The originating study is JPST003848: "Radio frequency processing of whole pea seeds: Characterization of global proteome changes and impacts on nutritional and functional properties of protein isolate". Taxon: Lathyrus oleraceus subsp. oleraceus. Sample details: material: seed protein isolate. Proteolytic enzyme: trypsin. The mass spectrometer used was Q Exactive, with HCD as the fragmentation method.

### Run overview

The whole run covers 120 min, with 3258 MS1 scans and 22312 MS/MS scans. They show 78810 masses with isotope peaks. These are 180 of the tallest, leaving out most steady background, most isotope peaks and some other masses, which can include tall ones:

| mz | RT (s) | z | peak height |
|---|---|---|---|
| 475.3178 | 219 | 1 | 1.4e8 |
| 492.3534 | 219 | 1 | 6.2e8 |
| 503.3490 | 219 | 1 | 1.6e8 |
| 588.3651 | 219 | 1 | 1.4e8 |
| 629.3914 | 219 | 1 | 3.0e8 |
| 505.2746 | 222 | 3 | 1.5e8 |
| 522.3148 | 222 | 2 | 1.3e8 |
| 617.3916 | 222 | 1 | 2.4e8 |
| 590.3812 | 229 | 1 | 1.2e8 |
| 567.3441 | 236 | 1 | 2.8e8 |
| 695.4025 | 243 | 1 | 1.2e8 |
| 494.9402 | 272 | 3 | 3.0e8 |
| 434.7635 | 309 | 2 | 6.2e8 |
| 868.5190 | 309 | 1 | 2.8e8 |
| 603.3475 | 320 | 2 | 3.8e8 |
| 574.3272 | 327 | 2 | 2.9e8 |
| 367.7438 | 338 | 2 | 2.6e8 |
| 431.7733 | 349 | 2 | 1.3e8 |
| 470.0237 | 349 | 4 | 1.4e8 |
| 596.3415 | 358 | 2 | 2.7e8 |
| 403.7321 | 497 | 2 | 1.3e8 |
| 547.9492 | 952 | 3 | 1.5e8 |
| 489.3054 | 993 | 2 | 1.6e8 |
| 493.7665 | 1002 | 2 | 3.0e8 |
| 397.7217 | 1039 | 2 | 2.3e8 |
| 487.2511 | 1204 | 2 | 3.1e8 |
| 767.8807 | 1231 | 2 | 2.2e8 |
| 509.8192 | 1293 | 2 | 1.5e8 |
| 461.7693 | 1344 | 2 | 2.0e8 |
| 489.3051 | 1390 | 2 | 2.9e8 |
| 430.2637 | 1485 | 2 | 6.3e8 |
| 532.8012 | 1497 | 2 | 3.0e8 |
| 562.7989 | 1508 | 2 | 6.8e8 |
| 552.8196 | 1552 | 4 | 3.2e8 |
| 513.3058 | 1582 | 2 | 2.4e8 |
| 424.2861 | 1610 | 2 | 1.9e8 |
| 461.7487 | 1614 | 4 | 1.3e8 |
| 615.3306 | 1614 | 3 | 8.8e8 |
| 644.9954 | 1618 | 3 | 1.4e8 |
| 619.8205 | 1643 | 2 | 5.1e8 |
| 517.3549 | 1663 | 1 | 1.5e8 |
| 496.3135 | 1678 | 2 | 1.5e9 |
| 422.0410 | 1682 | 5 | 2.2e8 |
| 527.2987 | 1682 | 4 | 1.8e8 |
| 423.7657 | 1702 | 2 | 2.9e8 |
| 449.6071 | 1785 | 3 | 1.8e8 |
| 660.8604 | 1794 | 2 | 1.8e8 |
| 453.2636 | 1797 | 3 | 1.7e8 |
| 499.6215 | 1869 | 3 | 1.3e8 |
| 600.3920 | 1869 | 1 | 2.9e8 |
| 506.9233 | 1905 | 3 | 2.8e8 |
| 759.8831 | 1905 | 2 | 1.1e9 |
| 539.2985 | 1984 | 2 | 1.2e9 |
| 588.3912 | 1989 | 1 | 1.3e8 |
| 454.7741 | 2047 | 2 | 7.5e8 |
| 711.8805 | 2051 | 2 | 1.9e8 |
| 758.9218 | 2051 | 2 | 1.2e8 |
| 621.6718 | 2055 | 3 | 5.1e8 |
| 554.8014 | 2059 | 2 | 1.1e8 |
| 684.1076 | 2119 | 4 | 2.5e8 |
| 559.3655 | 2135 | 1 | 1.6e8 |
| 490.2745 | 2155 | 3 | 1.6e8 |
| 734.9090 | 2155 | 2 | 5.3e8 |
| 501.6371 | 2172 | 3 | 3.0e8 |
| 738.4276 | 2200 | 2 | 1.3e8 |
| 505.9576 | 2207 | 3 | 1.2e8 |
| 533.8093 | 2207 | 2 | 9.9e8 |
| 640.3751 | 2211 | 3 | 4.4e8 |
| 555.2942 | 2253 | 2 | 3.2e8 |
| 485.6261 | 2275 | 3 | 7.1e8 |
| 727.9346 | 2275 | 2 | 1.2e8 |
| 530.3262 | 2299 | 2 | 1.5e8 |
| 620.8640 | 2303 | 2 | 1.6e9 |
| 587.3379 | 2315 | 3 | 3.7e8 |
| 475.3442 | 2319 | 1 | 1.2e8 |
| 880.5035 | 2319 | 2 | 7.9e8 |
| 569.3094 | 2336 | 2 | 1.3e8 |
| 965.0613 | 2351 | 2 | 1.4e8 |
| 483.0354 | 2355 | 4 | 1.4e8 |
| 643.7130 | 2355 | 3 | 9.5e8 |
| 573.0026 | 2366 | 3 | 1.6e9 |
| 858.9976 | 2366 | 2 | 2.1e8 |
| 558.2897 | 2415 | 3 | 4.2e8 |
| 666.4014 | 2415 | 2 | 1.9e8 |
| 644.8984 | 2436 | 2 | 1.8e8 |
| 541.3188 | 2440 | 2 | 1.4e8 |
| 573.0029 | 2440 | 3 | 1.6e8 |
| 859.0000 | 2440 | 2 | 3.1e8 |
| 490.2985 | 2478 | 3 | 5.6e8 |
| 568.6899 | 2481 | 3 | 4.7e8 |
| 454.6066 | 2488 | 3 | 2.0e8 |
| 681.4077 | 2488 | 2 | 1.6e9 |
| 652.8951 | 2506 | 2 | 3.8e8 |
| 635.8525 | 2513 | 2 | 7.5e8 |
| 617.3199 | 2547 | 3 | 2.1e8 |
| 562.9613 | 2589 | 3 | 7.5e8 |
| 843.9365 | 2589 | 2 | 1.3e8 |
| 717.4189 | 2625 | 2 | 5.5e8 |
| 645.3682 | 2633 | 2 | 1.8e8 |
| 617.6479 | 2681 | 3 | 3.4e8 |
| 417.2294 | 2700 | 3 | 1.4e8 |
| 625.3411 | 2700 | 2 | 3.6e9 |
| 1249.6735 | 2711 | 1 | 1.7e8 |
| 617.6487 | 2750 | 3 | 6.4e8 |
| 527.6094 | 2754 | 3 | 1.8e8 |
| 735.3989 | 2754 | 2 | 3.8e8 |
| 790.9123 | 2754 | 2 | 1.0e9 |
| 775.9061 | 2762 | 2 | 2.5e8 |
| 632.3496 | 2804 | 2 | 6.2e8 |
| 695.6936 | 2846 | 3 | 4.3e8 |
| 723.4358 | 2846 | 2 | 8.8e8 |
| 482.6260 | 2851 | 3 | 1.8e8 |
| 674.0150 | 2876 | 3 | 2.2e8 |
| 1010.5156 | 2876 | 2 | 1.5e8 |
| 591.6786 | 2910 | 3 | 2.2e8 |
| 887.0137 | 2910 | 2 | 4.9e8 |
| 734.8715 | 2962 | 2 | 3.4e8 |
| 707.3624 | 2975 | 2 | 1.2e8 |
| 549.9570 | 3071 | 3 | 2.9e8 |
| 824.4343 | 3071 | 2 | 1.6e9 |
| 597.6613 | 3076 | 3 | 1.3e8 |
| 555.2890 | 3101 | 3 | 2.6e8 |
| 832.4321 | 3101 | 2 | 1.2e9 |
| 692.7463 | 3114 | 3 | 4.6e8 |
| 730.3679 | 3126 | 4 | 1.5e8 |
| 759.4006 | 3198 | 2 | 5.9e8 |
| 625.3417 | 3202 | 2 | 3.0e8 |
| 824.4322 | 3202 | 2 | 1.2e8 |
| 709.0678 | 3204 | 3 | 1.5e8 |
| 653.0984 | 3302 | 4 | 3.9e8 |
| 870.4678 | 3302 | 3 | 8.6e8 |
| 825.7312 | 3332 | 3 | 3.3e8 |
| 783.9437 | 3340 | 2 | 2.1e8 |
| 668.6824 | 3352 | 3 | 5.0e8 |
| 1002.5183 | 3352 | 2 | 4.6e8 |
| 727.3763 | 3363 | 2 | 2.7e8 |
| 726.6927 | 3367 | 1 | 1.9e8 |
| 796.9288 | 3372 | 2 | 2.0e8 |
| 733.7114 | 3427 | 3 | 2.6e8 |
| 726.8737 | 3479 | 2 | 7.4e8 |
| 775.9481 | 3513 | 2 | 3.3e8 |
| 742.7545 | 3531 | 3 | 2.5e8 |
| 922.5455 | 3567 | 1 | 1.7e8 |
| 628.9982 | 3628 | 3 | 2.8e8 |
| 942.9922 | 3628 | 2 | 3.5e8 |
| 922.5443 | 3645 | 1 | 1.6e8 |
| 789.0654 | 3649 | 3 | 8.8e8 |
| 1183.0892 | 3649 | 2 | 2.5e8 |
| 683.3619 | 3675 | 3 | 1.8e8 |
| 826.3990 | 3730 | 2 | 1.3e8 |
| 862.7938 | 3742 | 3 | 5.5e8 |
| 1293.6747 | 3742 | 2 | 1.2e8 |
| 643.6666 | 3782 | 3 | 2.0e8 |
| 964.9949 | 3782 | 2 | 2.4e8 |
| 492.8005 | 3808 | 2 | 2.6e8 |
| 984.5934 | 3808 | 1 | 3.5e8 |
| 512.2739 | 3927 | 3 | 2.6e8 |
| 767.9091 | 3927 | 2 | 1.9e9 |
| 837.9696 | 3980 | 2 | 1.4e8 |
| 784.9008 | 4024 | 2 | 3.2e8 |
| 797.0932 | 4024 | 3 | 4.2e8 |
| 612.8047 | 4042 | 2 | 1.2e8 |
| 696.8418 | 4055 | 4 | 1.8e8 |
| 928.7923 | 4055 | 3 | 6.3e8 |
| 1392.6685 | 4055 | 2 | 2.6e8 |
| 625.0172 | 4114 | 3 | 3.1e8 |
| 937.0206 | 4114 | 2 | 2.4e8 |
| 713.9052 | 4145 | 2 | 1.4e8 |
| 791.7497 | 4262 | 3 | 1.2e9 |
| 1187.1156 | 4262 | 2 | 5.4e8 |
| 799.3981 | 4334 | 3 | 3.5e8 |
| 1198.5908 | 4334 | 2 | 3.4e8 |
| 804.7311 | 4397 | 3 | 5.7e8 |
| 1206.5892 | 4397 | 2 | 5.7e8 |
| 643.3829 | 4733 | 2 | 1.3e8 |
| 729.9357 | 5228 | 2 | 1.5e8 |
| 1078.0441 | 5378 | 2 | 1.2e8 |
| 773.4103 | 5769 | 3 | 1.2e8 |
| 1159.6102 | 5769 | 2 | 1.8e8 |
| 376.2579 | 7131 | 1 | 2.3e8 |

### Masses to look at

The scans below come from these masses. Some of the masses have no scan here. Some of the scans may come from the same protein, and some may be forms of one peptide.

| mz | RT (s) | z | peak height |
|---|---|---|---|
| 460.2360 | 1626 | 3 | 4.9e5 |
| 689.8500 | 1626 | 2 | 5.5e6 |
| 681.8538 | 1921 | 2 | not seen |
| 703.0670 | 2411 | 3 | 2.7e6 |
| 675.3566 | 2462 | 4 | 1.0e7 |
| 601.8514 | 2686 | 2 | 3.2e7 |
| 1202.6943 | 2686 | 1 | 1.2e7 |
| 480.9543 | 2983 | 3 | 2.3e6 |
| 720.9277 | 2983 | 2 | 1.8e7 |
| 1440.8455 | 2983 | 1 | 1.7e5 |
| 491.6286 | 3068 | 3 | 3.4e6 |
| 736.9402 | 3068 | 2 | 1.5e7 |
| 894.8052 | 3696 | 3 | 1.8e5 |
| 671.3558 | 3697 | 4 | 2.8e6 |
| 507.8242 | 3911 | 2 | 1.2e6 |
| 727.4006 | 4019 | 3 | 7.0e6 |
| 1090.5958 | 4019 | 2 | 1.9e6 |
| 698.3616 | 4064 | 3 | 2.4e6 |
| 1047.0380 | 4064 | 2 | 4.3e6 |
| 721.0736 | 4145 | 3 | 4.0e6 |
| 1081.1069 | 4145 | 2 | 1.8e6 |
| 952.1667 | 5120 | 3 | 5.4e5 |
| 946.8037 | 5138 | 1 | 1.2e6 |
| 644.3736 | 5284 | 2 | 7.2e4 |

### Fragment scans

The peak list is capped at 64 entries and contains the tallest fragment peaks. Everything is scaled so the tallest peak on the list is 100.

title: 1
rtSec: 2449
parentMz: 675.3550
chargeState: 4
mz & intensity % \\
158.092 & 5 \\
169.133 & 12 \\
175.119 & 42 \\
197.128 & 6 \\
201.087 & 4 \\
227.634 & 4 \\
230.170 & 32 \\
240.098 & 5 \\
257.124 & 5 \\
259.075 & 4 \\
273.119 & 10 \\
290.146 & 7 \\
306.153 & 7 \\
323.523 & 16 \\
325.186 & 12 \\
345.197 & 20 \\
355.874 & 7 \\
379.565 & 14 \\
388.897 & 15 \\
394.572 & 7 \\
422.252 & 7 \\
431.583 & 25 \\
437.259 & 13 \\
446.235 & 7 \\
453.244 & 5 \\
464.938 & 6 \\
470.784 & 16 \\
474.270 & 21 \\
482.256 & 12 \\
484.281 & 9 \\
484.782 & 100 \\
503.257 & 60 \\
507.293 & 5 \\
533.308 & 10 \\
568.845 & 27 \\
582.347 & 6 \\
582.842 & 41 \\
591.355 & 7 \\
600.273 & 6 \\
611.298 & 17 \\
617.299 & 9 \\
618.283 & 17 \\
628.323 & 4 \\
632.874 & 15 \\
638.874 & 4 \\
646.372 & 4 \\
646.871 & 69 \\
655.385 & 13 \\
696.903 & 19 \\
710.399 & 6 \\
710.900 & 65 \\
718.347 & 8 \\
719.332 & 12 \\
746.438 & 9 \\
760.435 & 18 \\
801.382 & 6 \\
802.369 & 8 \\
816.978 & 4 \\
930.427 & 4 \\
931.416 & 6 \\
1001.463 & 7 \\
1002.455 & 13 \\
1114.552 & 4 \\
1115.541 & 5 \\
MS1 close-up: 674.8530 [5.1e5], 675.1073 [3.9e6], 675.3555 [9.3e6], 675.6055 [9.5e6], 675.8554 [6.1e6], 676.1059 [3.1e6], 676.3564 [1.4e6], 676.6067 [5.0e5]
Possible identities:
1. [+229.1629]-DHEK[+229.1629]PVQQVIAEM[+15.9949]TN[+0.9840]GGVDR: fairly high, 85%
2. [+229.1629]-DHEK[+229.1629]PVQQVIAEM[+15.9949]TNGGVDR selected as M+1: very low, 10%
Protein: Alcohol dehydrogenase 1 (KIW84_052486, A0A9D5AHH6)
Matched peaks for the leading candidate:
175.119: y1
290.146: y2
446.235: y4
503.257: y5
618.283: y6
719.332: y7
345.197: b1
482.256: b2
611.298: b3
306.153: b3++
484.782: b4++
323.523: b4+++
533.308: b5++
355.874: b5+++
582.842: b6++
388.897: b6+++
646.871: b7++
431.583: b7+++
710.900: b8++
474.270: b8+++
760.435: b9++
507.293: b9+++
816.978: b10++
158.092: y1-NH3
273.119: y2-NH3
600.273: y6-H2O
802.369: y8-CH4SO
931.416: y9-CH4SO
169.133: internal PV-CO
197.128: internal PV
201.087: internal AE
257.124: internal QQ
325.186: internal PVQ
453.244: internal PVQQ
230.170: intact tag

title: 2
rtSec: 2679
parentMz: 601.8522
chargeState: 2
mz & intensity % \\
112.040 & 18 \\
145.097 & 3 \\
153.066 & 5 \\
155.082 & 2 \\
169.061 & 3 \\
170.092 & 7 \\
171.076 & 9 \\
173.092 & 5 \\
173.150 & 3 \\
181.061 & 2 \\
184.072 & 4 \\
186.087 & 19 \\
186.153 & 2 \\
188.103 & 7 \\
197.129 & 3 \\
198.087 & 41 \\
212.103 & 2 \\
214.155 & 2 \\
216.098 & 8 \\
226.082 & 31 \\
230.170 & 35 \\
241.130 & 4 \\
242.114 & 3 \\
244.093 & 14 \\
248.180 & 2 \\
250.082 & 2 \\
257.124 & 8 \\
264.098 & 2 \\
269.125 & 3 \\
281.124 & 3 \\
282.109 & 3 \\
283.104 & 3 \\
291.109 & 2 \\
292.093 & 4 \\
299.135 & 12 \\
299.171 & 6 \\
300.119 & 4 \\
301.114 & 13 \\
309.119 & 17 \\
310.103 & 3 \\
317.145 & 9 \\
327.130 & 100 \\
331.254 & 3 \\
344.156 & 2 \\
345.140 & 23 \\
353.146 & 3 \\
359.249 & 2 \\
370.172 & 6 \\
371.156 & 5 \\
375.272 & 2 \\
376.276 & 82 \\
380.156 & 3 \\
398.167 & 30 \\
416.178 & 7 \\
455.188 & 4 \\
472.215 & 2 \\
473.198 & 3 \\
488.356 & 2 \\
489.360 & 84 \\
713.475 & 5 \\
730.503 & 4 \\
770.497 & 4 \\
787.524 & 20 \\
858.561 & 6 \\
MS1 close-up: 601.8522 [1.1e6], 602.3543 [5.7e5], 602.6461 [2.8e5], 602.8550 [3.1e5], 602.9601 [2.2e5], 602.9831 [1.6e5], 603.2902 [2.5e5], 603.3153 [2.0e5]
Possible identities:
1. [+42.0106]-SNTAGQIIK[+229.1629]: high, 99%
Protein: Alcohol dehydrogenase 1 (KIW84_052486, A0A9D5AHH6)
Matched peaks:
376.276: y1
489.360: y2
730.503: y4
787.524: y5
858.561: y6
244.093: b2
345.140: b3
416.178: b4
473.198: b5
359.249: y1-NH3
713.475: y4-NH3
770.497: y5-NH3
226.082: b2-H2O
327.130: b3-H2O
398.167: b4-H2O
455.188: b5-H2O
216.098: a2
317.145: a3
145.097: internal TA-CO
155.082: internal TA-H2O
173.092: internal TA
186.087: internal GQ
257.124: internal AGQ
299.171: internal GQI
344.156: internal NTAG
230.170: intact tag

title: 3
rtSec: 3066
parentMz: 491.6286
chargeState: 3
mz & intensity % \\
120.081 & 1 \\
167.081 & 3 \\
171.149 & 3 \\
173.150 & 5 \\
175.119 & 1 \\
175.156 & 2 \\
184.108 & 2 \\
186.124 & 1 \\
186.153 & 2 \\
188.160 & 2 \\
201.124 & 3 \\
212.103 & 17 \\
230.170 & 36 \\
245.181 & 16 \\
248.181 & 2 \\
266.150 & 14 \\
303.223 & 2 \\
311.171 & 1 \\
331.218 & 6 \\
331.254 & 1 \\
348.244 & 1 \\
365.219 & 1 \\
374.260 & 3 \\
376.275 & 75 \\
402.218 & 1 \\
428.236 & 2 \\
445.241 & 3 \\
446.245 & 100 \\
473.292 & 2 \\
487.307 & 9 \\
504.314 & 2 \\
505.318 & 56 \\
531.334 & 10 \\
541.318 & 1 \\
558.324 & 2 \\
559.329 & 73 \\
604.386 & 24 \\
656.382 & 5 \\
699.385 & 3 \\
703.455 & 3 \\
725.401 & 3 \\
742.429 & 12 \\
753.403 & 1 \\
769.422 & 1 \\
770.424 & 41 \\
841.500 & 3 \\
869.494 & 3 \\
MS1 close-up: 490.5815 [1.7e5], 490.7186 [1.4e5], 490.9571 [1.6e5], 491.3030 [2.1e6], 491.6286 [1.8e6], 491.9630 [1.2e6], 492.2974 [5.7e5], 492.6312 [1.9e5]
Possible identities:
1. [+229.1629]-TDLPNVVEK[+229.1629]: high, 99%
Protein: Alcohol dehydrogenase 1 (KIW84_052486, A0A9D5AHH6)
Matched peaks:
376.275: y1
505.318: y2
604.386: y3
703.455: y4
331.218: b1
446.245: b2
559.329: b3
656.382: b4
770.424: b5
869.494: b6
487.307: y2-H2O
428.236: b2-H2O
541.318: b3-H2O
753.403: b5-NH3
303.223: a1
531.334: a3
742.429: a5
841.500: a6
184.108: internal PN-CO
212.103: internal PN
311.171: internal PNV
230.170: intact tag

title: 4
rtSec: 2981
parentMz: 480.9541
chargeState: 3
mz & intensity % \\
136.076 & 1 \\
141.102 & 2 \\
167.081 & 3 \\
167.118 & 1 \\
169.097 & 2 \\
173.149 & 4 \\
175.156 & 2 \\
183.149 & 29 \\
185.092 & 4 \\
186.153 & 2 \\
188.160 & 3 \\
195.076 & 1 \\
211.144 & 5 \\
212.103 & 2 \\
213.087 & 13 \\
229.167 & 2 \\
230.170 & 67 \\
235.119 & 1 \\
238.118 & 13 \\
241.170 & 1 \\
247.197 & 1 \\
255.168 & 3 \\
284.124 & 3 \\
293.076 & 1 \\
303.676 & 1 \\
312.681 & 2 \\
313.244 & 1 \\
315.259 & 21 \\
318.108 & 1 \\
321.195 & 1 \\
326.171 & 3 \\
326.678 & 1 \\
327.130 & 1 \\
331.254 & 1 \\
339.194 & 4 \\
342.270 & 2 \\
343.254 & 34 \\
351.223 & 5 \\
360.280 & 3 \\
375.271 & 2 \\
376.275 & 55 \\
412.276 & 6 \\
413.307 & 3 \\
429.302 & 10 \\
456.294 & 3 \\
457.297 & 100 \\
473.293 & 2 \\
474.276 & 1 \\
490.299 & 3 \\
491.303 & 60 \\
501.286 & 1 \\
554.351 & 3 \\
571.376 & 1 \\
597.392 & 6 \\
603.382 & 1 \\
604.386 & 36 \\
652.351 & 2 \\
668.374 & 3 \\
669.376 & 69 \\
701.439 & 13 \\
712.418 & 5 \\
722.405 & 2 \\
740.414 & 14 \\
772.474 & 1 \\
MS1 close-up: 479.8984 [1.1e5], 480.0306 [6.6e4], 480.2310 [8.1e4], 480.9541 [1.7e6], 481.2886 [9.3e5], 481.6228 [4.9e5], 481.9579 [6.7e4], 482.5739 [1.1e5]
Possible identities:
1. [+229.1629]-INPDAPLDK[+229.1629]: high, 99%
Protein: Alcohol dehydrogenase 1 (KIW84_052486, A0A9D5AHH6)
Matched peaks:
376.275: y1
491.303: y2
604.386: y3
701.439: y4
351.223: y4++
772.474: y5
343.254: b1
457.297: b2
554.351: b3
669.376: b4
740.414: b5
473.293: y2-H2O
474.276: y2-NH3
652.351: b4-NH3
722.405: b5-H2O
315.259: a1
429.302: a2
712.418: a5
141.102: internal AP-CO
169.097: internal AP
183.149: internal PL-CO
185.092: internal PD-CO
211.144: internal PL
212.103: internal NP
213.087: internal PD
284.124: internal PDA
326.171: internal PLD
327.130: internal NPD
230.170: intact tag

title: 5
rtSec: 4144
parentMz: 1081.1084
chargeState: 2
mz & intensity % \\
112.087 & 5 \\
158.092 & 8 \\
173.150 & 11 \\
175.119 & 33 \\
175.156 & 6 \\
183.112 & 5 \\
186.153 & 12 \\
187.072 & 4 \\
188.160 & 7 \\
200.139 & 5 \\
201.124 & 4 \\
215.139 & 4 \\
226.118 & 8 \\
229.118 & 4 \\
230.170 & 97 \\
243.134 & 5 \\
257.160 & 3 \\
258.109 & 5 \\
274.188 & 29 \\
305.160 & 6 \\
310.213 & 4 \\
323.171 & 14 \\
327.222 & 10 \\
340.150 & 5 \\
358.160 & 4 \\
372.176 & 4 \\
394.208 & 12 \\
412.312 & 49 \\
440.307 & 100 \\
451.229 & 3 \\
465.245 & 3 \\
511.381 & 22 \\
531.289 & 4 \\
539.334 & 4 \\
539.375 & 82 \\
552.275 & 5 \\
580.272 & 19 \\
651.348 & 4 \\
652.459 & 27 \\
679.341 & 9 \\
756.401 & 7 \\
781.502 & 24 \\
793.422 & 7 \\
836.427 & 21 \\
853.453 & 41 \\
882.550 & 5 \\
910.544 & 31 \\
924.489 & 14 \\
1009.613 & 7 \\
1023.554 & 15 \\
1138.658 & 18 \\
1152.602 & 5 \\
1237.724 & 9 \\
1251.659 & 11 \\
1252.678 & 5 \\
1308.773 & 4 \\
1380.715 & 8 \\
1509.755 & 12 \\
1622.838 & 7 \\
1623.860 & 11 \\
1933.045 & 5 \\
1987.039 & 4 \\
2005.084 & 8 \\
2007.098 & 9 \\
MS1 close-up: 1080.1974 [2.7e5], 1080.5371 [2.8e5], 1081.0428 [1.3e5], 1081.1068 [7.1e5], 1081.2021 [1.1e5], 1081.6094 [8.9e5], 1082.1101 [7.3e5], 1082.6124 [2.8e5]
Possible identities:
1. [+229.1629]-PLVIEEVEVAPPQAGEVR: high, 99%
Protein: Alcohol dehydrogenase 1 (KIW84_052486, A0A9D5AHH6)
Matched peaks:
175.119: y1
274.188: y2
531.289: y5
756.401: y7
853.453: y8
924.489: y9
1023.554: y10
1152.602: y11
1251.659: y12
1380.715: y13
1509.755: y14
1622.838: y15
327.222: b1
440.307: b2
539.375: b3
652.459: b4
781.502: b5
910.544: b6
1009.613: b7
1138.658: b8
1237.724: b9
1308.773: b10
158.092: y1-NH3
257.160: y2-NH3
836.427: y8-NH3
412.312: a2
511.381: a3
882.550: a6
187.072: internal GE
201.124: internal EV-CO
215.139: internal IE-CO
226.118: internal PQ
229.118: internal EV
243.134: internal IE
258.109: internal AGE
323.171: internal PPQ
340.150: internal EEV-H2O
358.160: internal EEV
372.176: internal IEE
394.208: internal APPQ
451.229: internal PPQAG
580.272: internal PPQAGE
112.087: R-NH3 immonium
230.170: intact tag

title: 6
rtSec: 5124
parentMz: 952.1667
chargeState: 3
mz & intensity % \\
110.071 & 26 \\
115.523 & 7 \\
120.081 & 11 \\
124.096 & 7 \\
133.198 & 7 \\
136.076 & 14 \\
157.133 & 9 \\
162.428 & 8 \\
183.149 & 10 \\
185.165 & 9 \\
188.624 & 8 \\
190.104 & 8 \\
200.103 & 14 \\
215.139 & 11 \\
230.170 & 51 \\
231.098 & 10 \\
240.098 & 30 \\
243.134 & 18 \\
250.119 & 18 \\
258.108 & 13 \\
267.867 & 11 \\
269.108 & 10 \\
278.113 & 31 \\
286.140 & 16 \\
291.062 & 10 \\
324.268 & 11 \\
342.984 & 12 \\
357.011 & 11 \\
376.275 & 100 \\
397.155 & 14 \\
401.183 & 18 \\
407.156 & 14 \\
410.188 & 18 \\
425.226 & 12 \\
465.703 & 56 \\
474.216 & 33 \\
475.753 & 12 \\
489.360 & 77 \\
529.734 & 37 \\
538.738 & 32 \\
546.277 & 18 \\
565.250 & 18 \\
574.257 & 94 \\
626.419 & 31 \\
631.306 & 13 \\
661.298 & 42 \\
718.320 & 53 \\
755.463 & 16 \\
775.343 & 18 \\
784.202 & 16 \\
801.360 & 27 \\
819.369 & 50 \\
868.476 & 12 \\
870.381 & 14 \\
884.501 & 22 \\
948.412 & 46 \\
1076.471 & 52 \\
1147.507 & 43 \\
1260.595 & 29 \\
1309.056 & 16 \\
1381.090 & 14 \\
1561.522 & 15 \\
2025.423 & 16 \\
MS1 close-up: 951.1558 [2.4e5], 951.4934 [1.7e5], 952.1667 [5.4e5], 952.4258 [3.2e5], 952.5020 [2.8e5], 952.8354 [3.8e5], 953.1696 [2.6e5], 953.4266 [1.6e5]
Possible identities:
1. [+229.1629]-DSNDGTEQALVAELNALEEHLK[+229.1629]: high, 99%
Protein: Glutathione S-transferase dhar2 (KIW84_066386, A0A9D5ADR7)
Matched peaks:
376.275: y1
489.360: y2
626.419: y3
755.463: y4
884.501: y5
546.277: b3
661.298: b4
718.320: b5
819.369: b6
948.412: b7
1076.471: b8
1147.507: b9
1260.595: b10
801.360: b6-H2O
200.103: internal QA
215.139: internal EL-CO
231.098: internal TE
240.098: internal EQ-H2O
243.134: internal EL
258.108: internal EQ
110.071: H immonium
230.170: intact tag

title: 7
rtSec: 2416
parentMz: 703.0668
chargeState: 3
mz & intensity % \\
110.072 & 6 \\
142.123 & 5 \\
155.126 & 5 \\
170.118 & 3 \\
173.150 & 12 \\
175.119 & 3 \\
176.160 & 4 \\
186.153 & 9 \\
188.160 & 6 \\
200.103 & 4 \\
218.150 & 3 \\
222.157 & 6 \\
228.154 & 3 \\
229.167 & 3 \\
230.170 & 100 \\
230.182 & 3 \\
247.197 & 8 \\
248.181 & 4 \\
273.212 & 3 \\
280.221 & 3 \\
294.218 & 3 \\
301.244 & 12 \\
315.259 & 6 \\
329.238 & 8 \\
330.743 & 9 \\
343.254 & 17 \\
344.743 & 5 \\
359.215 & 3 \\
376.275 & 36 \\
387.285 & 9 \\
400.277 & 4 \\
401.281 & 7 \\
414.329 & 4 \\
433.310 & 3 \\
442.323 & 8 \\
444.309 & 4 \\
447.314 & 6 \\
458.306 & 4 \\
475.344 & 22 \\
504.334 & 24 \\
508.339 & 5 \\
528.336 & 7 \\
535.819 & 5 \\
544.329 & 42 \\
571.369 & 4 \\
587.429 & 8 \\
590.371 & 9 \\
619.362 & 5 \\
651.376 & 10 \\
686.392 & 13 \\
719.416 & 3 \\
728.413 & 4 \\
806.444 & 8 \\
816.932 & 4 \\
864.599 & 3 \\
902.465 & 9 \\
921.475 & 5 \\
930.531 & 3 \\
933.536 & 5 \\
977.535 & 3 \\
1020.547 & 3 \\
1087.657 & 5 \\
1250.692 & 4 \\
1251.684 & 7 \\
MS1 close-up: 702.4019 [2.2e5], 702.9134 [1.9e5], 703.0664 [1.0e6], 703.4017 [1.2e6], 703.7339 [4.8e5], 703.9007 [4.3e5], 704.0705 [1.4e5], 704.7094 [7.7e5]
Possible identities:
1. [+229.1629]-K[+229.1629]TLNGDVDSEDVK[+229.1629]: high, 99%
Protein: Uncharacterized protein (KIW84_015425, A0A9D5BQR4)
Matched peaks:
376.275: y1
475.344: y2
590.371: y3
719.416: y4
806.444: y5
921.475: y6
1020.547: y7
587.429: b1
294.218: b1++
344.743: b2++
401.281: b3++
458.306: b4++
1087.657: b6
544.329: b6++
651.376: b8++
816.932: b11++
535.819: b6-NH3++
230.170: intact tag

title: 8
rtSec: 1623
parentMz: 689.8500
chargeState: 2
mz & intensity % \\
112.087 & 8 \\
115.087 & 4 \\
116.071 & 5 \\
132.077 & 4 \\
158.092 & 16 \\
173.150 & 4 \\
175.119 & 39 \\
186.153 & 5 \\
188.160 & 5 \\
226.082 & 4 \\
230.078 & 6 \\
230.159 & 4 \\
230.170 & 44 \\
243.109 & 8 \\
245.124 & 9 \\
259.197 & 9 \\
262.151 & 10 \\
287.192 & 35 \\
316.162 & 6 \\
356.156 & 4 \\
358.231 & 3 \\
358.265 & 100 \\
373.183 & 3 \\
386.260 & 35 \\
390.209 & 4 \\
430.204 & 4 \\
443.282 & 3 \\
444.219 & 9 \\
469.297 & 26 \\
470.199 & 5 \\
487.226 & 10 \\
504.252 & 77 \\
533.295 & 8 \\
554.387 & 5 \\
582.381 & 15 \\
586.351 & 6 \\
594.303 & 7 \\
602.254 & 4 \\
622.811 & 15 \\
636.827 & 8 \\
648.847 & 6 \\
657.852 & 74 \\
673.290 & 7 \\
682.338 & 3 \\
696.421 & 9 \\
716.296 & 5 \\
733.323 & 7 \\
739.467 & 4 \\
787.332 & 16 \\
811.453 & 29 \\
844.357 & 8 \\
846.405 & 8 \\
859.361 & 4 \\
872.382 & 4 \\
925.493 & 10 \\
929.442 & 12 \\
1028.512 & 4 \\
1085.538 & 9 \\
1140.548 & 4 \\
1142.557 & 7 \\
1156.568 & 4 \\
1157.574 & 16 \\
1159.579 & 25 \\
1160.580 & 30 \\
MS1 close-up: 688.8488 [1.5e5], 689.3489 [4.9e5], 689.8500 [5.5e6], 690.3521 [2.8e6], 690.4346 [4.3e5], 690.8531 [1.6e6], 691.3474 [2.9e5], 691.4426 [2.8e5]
Possible identities:
1. [+229.1629]-GVM[+15.9949]LNDNQSR: high, 99%
Protein: a variant or close relative of Alcohol dehydrogenase 1 (KIW84_052486, A0A9D5AHH6)
Matched peaks:
175.119: y1
262.151: y2
390.209: y3
504.252: y4
733.323: y6
846.405: y7
287.192: b1
386.260: b2
533.295: b3
158.092: y1-NH3
245.124: y2-NH3
373.183: y3-NH3
487.226: y4-NH3
602.254: y5-NH3
716.296: y6-NH3
929.442: y8-CH4SO
1028.512: y9-CH4SO
469.297: b3-CH4SO
582.381: b4-CH4SO
696.421: b5-CH4SO
811.453: b6-CH4SO
925.493: b7-CH4SO
259.197: a1
358.265: a2
657.852: prec-CH4SO++
230.078: internal ND
243.109: internal NQ
112.087: R-NH3 immonium
230.170: intact tag

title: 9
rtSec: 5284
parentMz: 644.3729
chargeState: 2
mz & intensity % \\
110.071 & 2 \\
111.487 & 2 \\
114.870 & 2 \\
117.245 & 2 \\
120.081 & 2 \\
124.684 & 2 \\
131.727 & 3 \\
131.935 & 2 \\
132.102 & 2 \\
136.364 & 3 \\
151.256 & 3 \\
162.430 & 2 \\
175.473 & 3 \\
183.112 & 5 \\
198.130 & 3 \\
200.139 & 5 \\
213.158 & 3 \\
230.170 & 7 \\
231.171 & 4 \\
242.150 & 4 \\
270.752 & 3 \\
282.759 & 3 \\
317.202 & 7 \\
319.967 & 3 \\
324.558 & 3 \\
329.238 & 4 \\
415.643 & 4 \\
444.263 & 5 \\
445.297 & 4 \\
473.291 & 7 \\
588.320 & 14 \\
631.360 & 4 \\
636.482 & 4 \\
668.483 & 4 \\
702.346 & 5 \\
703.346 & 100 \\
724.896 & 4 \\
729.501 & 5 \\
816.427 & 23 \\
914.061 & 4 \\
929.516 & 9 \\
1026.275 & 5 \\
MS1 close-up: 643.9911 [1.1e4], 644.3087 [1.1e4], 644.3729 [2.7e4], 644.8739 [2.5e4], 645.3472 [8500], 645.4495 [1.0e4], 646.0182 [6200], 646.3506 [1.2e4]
Possible identities:
1. [+229.1629]-SGVDDILQVL: high, 99%
Protein: Glutaredoxin-dependent peroxiredoxin (KIW84_031438, A0A9D5AXF8)
Matched peaks:
132.102: y1
231.171: y2
317.202: b1
473.291: b3
588.320: b4
703.346: b5
816.427: b6
929.516: b7
213.158: y2-H2O
445.297: a3
242.150: internal LQ
230.170: intact tag

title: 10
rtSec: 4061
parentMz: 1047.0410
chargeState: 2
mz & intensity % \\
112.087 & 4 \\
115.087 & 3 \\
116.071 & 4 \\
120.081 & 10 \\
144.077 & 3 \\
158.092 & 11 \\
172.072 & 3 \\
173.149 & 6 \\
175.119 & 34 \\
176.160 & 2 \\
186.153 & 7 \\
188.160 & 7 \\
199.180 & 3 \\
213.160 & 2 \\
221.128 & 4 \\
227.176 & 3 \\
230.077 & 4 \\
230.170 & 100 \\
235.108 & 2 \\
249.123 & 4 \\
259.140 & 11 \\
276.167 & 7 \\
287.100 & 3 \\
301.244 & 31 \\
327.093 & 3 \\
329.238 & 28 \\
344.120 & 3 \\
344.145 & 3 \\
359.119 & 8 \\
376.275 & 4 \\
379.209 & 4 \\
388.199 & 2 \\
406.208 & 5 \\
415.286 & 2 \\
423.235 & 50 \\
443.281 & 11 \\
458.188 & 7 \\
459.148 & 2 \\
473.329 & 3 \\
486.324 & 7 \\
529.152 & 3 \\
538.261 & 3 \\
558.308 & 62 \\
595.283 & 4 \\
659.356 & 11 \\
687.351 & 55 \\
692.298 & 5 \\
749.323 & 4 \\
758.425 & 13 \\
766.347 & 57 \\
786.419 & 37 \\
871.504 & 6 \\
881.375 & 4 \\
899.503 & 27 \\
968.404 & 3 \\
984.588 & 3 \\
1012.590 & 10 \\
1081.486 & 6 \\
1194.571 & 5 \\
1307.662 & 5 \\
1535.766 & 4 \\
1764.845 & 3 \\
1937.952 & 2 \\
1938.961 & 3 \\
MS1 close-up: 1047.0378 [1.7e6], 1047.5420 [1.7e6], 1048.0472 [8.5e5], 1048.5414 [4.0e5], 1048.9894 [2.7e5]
Possible identities:
1. [+229.1629]-VNDEVLLLSDGNGDFTR: high, 99%
Protein: Glutaredoxin-dependent peroxiredoxin (KIW84_031438, A0A9D5AXF8)
Matched peaks:
175.119: y1
276.167: y2
423.235: y3
538.261: y4
595.283: y5
766.347: y7
881.375: y8
968.404: y9
1081.486: y10
1194.571: y11
1307.662: y12
1535.766: y14
1764.845: y16
329.238: b1
443.281: b2
558.308: b3
687.351: b4
786.419: b5
899.503: b6
1012.590: b7
158.092: y1-NH3
259.140: y2-NH3
406.208: y3-NH3
692.298: y6-NH3
749.323: y7-NH3
301.244: a1
415.286: a2
659.356: a4
758.425: a5
871.504: a6
984.588: a7
144.077: internal GN-CO
172.072: internal GN
199.180: internal LL-CO
213.160: internal VL
221.128: internal FT-CO
227.176: internal LL
230.077: internal ND
249.123: internal FT
287.100: internal DGN
344.120: internal DGNG
344.145: internal DEV
359.119: internal NDE
458.188: internal NDEV
112.087: R-NH3 immonium
120.081: F immonium
230.170: intact tag

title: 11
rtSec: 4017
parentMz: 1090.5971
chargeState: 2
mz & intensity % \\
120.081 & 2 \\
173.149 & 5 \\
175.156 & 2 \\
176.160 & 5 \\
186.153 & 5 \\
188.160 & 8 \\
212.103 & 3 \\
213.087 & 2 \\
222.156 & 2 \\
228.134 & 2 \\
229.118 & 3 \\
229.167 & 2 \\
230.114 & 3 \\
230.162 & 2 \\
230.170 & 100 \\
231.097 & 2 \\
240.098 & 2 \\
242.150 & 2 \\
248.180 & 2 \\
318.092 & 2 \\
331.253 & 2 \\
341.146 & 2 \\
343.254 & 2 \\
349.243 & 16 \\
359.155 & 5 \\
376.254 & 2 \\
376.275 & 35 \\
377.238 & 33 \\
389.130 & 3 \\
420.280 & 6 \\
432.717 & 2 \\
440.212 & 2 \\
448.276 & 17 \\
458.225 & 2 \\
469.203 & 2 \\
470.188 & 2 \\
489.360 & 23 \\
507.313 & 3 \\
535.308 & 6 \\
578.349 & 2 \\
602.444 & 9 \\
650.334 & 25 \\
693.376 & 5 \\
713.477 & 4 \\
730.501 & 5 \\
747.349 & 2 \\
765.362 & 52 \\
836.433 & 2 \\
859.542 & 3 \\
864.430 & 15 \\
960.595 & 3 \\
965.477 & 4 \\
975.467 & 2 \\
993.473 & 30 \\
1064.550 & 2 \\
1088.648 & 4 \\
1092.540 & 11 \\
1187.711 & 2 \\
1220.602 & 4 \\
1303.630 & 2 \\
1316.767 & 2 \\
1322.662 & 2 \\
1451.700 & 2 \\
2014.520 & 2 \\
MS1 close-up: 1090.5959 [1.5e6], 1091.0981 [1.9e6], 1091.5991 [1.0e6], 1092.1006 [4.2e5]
Possible identities:
1. [+229.1629]-FASDDVEVQTEQILK[+229.1629]: high, 99%
Protein: Uncharacterized protein (KIW84_054967, A0A9D5AJ66)
Matched peaks:
376.275: y1
489.360: y2
602.444: y3
730.501: y4
859.542: y5
960.595: y6
1088.648: y7
1187.711: y8
1316.767: y9
377.238: b1
448.276: b2
535.308: b3
650.334: b4
765.362: b5
864.430: b6
993.473: b7
1092.540: b8
1220.602: b9
713.477: y4-NH3
747.349: b5-H2O
975.467: b7-H2O
1303.630: b10-H2O
349.243: a1
420.280: a2
507.313: a3
836.433: a6
965.477: a7
1064.550: a8
212.103: internal QT-H2O
213.087: internal TE-H2O
228.134: internal VQ
229.118: internal VE
230.114: internal QT
231.097: internal TE
242.150: internal QI
318.092: internal SDD
341.146: internal QTE-H2O
359.155: internal QTE
389.130: internal ASDD
458.225: internal EVQT
120.081: F immonium
230.170: intact tag

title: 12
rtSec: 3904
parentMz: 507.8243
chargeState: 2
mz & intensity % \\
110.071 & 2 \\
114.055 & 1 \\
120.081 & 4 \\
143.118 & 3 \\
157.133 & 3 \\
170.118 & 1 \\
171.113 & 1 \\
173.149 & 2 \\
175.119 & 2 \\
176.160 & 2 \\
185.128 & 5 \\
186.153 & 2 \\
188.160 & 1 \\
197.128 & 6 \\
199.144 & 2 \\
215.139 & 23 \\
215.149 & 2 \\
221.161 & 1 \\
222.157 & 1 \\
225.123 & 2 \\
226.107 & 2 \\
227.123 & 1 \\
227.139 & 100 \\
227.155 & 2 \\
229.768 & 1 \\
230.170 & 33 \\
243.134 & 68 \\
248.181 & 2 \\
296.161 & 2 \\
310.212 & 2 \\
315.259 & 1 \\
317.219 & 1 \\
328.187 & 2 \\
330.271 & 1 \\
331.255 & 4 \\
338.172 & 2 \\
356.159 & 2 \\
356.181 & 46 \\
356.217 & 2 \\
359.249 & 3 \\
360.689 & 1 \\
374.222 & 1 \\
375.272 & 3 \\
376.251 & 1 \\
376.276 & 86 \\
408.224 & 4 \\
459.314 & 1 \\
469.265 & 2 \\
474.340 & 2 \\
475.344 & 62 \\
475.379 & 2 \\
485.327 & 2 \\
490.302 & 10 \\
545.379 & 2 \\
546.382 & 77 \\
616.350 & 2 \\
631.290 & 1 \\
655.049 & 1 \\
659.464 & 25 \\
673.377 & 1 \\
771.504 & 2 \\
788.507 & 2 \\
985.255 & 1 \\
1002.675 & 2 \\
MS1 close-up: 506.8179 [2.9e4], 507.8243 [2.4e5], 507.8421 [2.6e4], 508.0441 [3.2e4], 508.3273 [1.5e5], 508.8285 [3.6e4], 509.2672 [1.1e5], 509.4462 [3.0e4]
Possible identities:
1. [+42.0106]-ALEIAVK[+229.1629]: high, 99%
Protein: Glutathione S-transferase dhar2 (KIW84_066386, A0A9D5ADR7)
Matched peaks:
376.276: y1
475.344: y2
546.382: y3
659.464: y4
788.507: y5
114.055: b1
227.139: b2
356.181: b3
469.265: b4
359.249: y1-NH3
338.172: b3-H2O
199.144: a2
328.187: a3
143.118: internal AV-CO
157.133: internal IA-CO
171.113: internal AV
185.128: internal IA
215.139: internal LE-CO
225.123: internal LE-H2O
243.134: internal LE
356.217: internal LEI
230.170: intact tag

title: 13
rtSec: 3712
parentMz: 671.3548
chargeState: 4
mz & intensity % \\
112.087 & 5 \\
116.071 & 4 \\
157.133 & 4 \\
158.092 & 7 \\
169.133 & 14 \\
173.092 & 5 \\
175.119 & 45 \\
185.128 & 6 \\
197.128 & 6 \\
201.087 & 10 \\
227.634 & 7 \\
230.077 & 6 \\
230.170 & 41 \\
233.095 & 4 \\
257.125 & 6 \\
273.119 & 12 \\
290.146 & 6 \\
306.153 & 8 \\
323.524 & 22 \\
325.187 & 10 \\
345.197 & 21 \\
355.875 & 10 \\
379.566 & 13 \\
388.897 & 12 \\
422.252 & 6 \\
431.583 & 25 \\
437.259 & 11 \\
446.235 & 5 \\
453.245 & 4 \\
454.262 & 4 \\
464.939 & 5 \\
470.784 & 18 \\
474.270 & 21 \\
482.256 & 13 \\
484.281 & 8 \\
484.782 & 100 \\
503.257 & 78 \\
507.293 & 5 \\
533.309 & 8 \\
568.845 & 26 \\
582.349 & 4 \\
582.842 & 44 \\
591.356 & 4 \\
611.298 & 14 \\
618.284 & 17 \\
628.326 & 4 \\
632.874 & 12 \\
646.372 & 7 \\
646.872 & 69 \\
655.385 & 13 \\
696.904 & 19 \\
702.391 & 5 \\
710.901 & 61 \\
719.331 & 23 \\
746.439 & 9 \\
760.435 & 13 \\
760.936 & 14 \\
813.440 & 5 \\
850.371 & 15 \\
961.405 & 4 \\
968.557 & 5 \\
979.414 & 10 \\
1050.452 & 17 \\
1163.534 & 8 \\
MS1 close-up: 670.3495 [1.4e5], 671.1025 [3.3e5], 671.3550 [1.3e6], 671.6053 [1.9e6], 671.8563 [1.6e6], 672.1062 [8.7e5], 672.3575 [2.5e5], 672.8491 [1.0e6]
Against scan 1, the neutral mass is about 16.00 Da lighter. Shared peaks include scan 1's b9++, b9+++, y1, y2, y4, y5, y6 and y7.
Possible identities:
1. [+229.1629]-DHEK[+229.1629]PVQQVIAEMTN[+0.9840]GGVDR: high, 99%
Protein: Alcohol dehydrogenase 1 (KIW84_052486, A0A9D5AHH6)
Matched peaks:
175.119: y1
290.146: y2
446.235: y4
503.257: y5
618.284: y6
719.331: y7
850.371: y8
979.414: y9
1050.452: y10
1163.534: y11
345.197: b1
482.256: b2
611.298: b3
306.153: b3++
968.557: b4
484.782: b4++
323.524: b4+++
533.309: b5++
355.875: b5+++
582.842: b6++
388.897: b6+++
646.872: b7++
431.583: b7+++
710.901: b8++
474.270: b8+++
760.435: b9++
507.293: b9+++
158.092: y1-NH3
273.119: y2-NH3
961.405: y9-H2O
702.391: b8-NH3++
454.262: a2
157.133: internal IA-CO
169.133: internal PV-CO
173.092: internal AE-CO
185.128: internal IA
197.128: internal PV
201.087: internal AE
230.077: internal N[+0.9840]GG
233.095: internal MT
257.125: internal QQ
325.187: internal PVQ
453.245: internal PVQQ
112.087: R-NH3 immonium
230.170: intact tag
760.936: b9++ 13C

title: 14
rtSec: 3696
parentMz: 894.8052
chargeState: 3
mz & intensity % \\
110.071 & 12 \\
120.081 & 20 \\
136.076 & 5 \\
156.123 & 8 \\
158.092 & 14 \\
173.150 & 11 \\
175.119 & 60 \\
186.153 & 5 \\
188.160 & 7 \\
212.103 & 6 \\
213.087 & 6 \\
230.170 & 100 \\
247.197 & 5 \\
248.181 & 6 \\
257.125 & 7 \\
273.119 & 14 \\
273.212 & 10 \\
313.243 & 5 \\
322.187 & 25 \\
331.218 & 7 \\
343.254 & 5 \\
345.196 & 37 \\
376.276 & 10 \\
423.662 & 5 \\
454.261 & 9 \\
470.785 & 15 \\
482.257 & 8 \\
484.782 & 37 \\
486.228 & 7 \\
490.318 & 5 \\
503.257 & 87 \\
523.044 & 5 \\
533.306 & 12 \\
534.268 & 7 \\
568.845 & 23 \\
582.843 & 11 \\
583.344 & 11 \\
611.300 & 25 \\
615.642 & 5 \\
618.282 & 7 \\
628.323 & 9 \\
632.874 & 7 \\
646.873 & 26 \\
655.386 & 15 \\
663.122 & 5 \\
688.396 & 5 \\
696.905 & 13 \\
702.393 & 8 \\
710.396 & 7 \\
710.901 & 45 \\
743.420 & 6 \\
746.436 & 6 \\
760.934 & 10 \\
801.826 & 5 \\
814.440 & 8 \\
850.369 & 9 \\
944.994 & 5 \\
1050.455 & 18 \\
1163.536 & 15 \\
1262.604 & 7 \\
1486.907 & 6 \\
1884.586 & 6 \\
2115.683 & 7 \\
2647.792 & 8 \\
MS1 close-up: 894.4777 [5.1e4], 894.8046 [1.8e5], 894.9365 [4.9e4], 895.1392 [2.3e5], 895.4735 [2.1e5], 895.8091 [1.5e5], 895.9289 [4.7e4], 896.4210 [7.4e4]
The same neutral mass as scan 13, at another charge and at about the same time. The peaks in common include that scan's b7++, b8++, y1, y5, y6, y8, y10 and y11.
Possible identities:
1. [+229.1629]-DHEK[+229.1629]PVQQVIAEMTN[+0.9840]GGVDR: high, 99%
Protein: Alcohol dehydrogenase 1 (KIW84_052486, A0A9D5AHH6)
Matched peaks:
175.119: y1
503.257: y5
618.282: y6
850.369: y8
1050.455: y10
1163.536: y11
1262.604: y12
345.196: b1
482.257: b2
611.300: b3
484.782: b4++
533.306: b5++
582.843: b6++
646.873: b7++
710.901: b8++
158.092: y1-NH3
273.119: y2-NH3
486.228: y5-NH3
702.393: b8-NH3++
454.261: a2
257.125: internal QQ
110.071: H immonium
230.170: intact tag
583.344: b6++ 13C

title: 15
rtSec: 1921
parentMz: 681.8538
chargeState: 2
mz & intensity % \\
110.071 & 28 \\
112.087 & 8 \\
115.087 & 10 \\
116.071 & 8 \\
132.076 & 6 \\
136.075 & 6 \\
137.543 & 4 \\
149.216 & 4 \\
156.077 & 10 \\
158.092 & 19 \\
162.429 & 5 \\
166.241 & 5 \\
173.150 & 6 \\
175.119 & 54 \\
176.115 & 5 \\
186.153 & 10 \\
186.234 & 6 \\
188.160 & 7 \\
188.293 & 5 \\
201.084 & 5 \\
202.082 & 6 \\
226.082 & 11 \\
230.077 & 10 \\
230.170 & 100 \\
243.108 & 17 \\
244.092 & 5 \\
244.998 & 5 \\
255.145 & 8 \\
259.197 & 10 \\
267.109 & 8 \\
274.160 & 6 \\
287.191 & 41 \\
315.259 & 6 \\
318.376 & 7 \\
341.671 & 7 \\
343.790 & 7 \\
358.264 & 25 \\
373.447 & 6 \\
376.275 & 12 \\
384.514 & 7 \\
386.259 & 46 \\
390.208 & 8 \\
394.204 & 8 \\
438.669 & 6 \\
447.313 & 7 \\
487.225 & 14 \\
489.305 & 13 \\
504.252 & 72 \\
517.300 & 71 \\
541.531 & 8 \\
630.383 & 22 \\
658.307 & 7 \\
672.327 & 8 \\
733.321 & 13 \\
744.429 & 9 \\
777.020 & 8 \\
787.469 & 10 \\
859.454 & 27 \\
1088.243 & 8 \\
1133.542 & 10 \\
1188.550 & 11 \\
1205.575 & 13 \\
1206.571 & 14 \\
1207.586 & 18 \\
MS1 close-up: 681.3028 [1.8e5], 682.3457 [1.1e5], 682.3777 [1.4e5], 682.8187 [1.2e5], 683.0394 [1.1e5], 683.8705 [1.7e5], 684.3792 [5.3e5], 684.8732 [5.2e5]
Against scan 8, the neutral mass is about 15.99 Da lighter. Shared peaks include scan 8's b1, b2, y1, y3, y4 and y6. Shifted by that mass: scan 8's b3 to 517.300.
Possible identities:
1. [+229.1629]-GVMLNDNQSR: high, 99%
Protein: a variant or close relative of Alcohol dehydrogenase 1 (KIW84_052486, A0A9D5AHH6)
Matched peaks:
175.119: y1
390.208: y3
504.252: y4
733.321: y6
287.191: b1
386.259: b2
517.300: b3
630.383: b4
744.429: b5
859.454: b6
158.092: y1-NH3
487.225: y4-NH3
259.197: a1
358.264: a2
489.305: a3
202.082: internal ND-CO
230.077: internal ND
243.108: internal NQ
112.087: R-NH3 immonium
230.170: intact tag

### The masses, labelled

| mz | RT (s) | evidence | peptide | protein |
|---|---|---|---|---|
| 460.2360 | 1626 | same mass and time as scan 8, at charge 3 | [+229.1629]-GVM[+15.9949]LNDNQSR | a variant or close relative of Alcohol dehydrogenase 1 (A0A9D5AHH6) |
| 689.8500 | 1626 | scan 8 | [+229.1629]-GVM[+15.9949]LNDNQSR | a variant or close relative of Alcohol dehydrogenase 1 (A0A9D5AHH6) |
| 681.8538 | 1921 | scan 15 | [+229.1629]-GVMLNDNQSR | a variant or close relative of Alcohol dehydrogenase 1 (A0A9D5AHH6) |
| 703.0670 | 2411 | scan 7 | [+229.1629]-K[+229.1629]TLNGDVDSEDVK[+229.1629] | Uncharacterized protein (A0A9D5BQR4) |
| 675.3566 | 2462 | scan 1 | [+229.1629]-DHEK[+229.1629]PVQQVIAEM[+15.9949]TN[+0.9840]GGVDR | Alcohol dehydrogenase 1 (A0A9D5AHH6) |
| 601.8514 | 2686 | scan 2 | [+42.0106]-SNTAGQIIK[+229.1629] | Alcohol dehydrogenase 1 (A0A9D5AHH6) |
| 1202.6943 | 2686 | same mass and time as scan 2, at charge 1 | [+42.0106]-SNTAGQIIK[+229.1629] | Alcohol dehydrogenase 1 (A0A9D5AHH6) |
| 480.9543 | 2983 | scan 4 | [+229.1629]-INPDAPLDK[+229.1629] | Alcohol dehydrogenase 1 (A0A9D5AHH6) |
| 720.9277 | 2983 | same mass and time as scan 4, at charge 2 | [+229.1629]-INPDAPLDK[+229.1629] | Alcohol dehydrogenase 1 (A0A9D5AHH6) |
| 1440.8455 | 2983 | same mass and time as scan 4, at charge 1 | [+229.1629]-INPDAPLDK[+229.1629] | Alcohol dehydrogenase 1 (A0A9D5AHH6) |
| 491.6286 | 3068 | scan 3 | [+229.1629]-TDLPNVVEK[+229.1629] | Alcohol dehydrogenase 1 (A0A9D5AHH6) |
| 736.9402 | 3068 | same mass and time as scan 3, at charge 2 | [+229.1629]-TDLPNVVEK[+229.1629] | Alcohol dehydrogenase 1 (A0A9D5AHH6) |
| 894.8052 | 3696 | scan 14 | [+229.1629]-DHEK[+229.1629]PVQQVIAEMTN[+0.9840]GGVDR | Alcohol dehydrogenase 1 (A0A9D5AHH6) |
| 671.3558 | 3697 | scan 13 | [+229.1629]-DHEK[+229.1629]PVQQVIAEMTN[+0.9840]GGVDR | Alcohol dehydrogenase 1 (A0A9D5AHH6) |
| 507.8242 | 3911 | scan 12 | [+42.0106]-ALEIAVK[+229.1629] | Glutathione S-transferase dhar2 (A0A9D5ADR7) |
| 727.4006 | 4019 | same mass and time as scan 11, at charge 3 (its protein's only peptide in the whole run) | [+229.1629]-FASDDVEVQTEQILK[+229.1629] | Uncharacterized protein (A0A9D5AJ66) (rests on one peptide) |
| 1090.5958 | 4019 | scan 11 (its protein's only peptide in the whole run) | [+229.1629]-FASDDVEVQTEQILK[+229.1629] | Uncharacterized protein (A0A9D5AJ66) (rests on one peptide) |
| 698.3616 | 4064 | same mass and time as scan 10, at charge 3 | [+229.1629]-VNDEVLLLSDGNGDFTR | Glutaredoxin-dependent peroxiredoxin (A0A9D5AXF8) |
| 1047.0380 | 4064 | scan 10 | [+229.1629]-VNDEVLLLSDGNGDFTR | Glutaredoxin-dependent peroxiredoxin (A0A9D5AXF8) |
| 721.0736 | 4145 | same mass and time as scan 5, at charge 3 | [+229.1629]-PLVIEEVEVAPPQAGEVR | Alcohol dehydrogenase 1 (A0A9D5AHH6) |
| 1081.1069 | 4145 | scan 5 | [+229.1629]-PLVIEEVEVAPPQAGEVR | Alcohol dehydrogenase 1 (A0A9D5AHH6) |
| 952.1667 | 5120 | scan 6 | [+229.1629]-DSNDGTEQALVAELNALEEHLK[+229.1629] | Glutathione S-transferase dhar2 (A0A9D5ADR7) |
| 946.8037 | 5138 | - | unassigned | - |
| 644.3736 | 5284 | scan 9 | [+229.1629]-SGVDDILQVL | Glutaredoxin-dependent peroxiredoxin (A0A9D5AXF8) |

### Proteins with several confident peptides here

- Scans 1, 2, 3, 4, 5, 8, 13, 14 and 15: 6 peptides of Alcohol dehydrogenase 1 (KIW84_052486, A0A9D5AHH6) or of its close relatives.
- Scans 6 and 12: 2 peptides of Glutathione S-transferase dhar2 (KIW84_066386, A0A9D5ADR7). These scans cover residues 24-30 and 136-157 of its 234 residues.
- Scans 9 and 10: 2 peptides of Glutaredoxin-dependent peroxiredoxin (KIW84_031438, A0A9D5AXF8). These scans cover residues 147-163 and 208-217 of its 217 residues.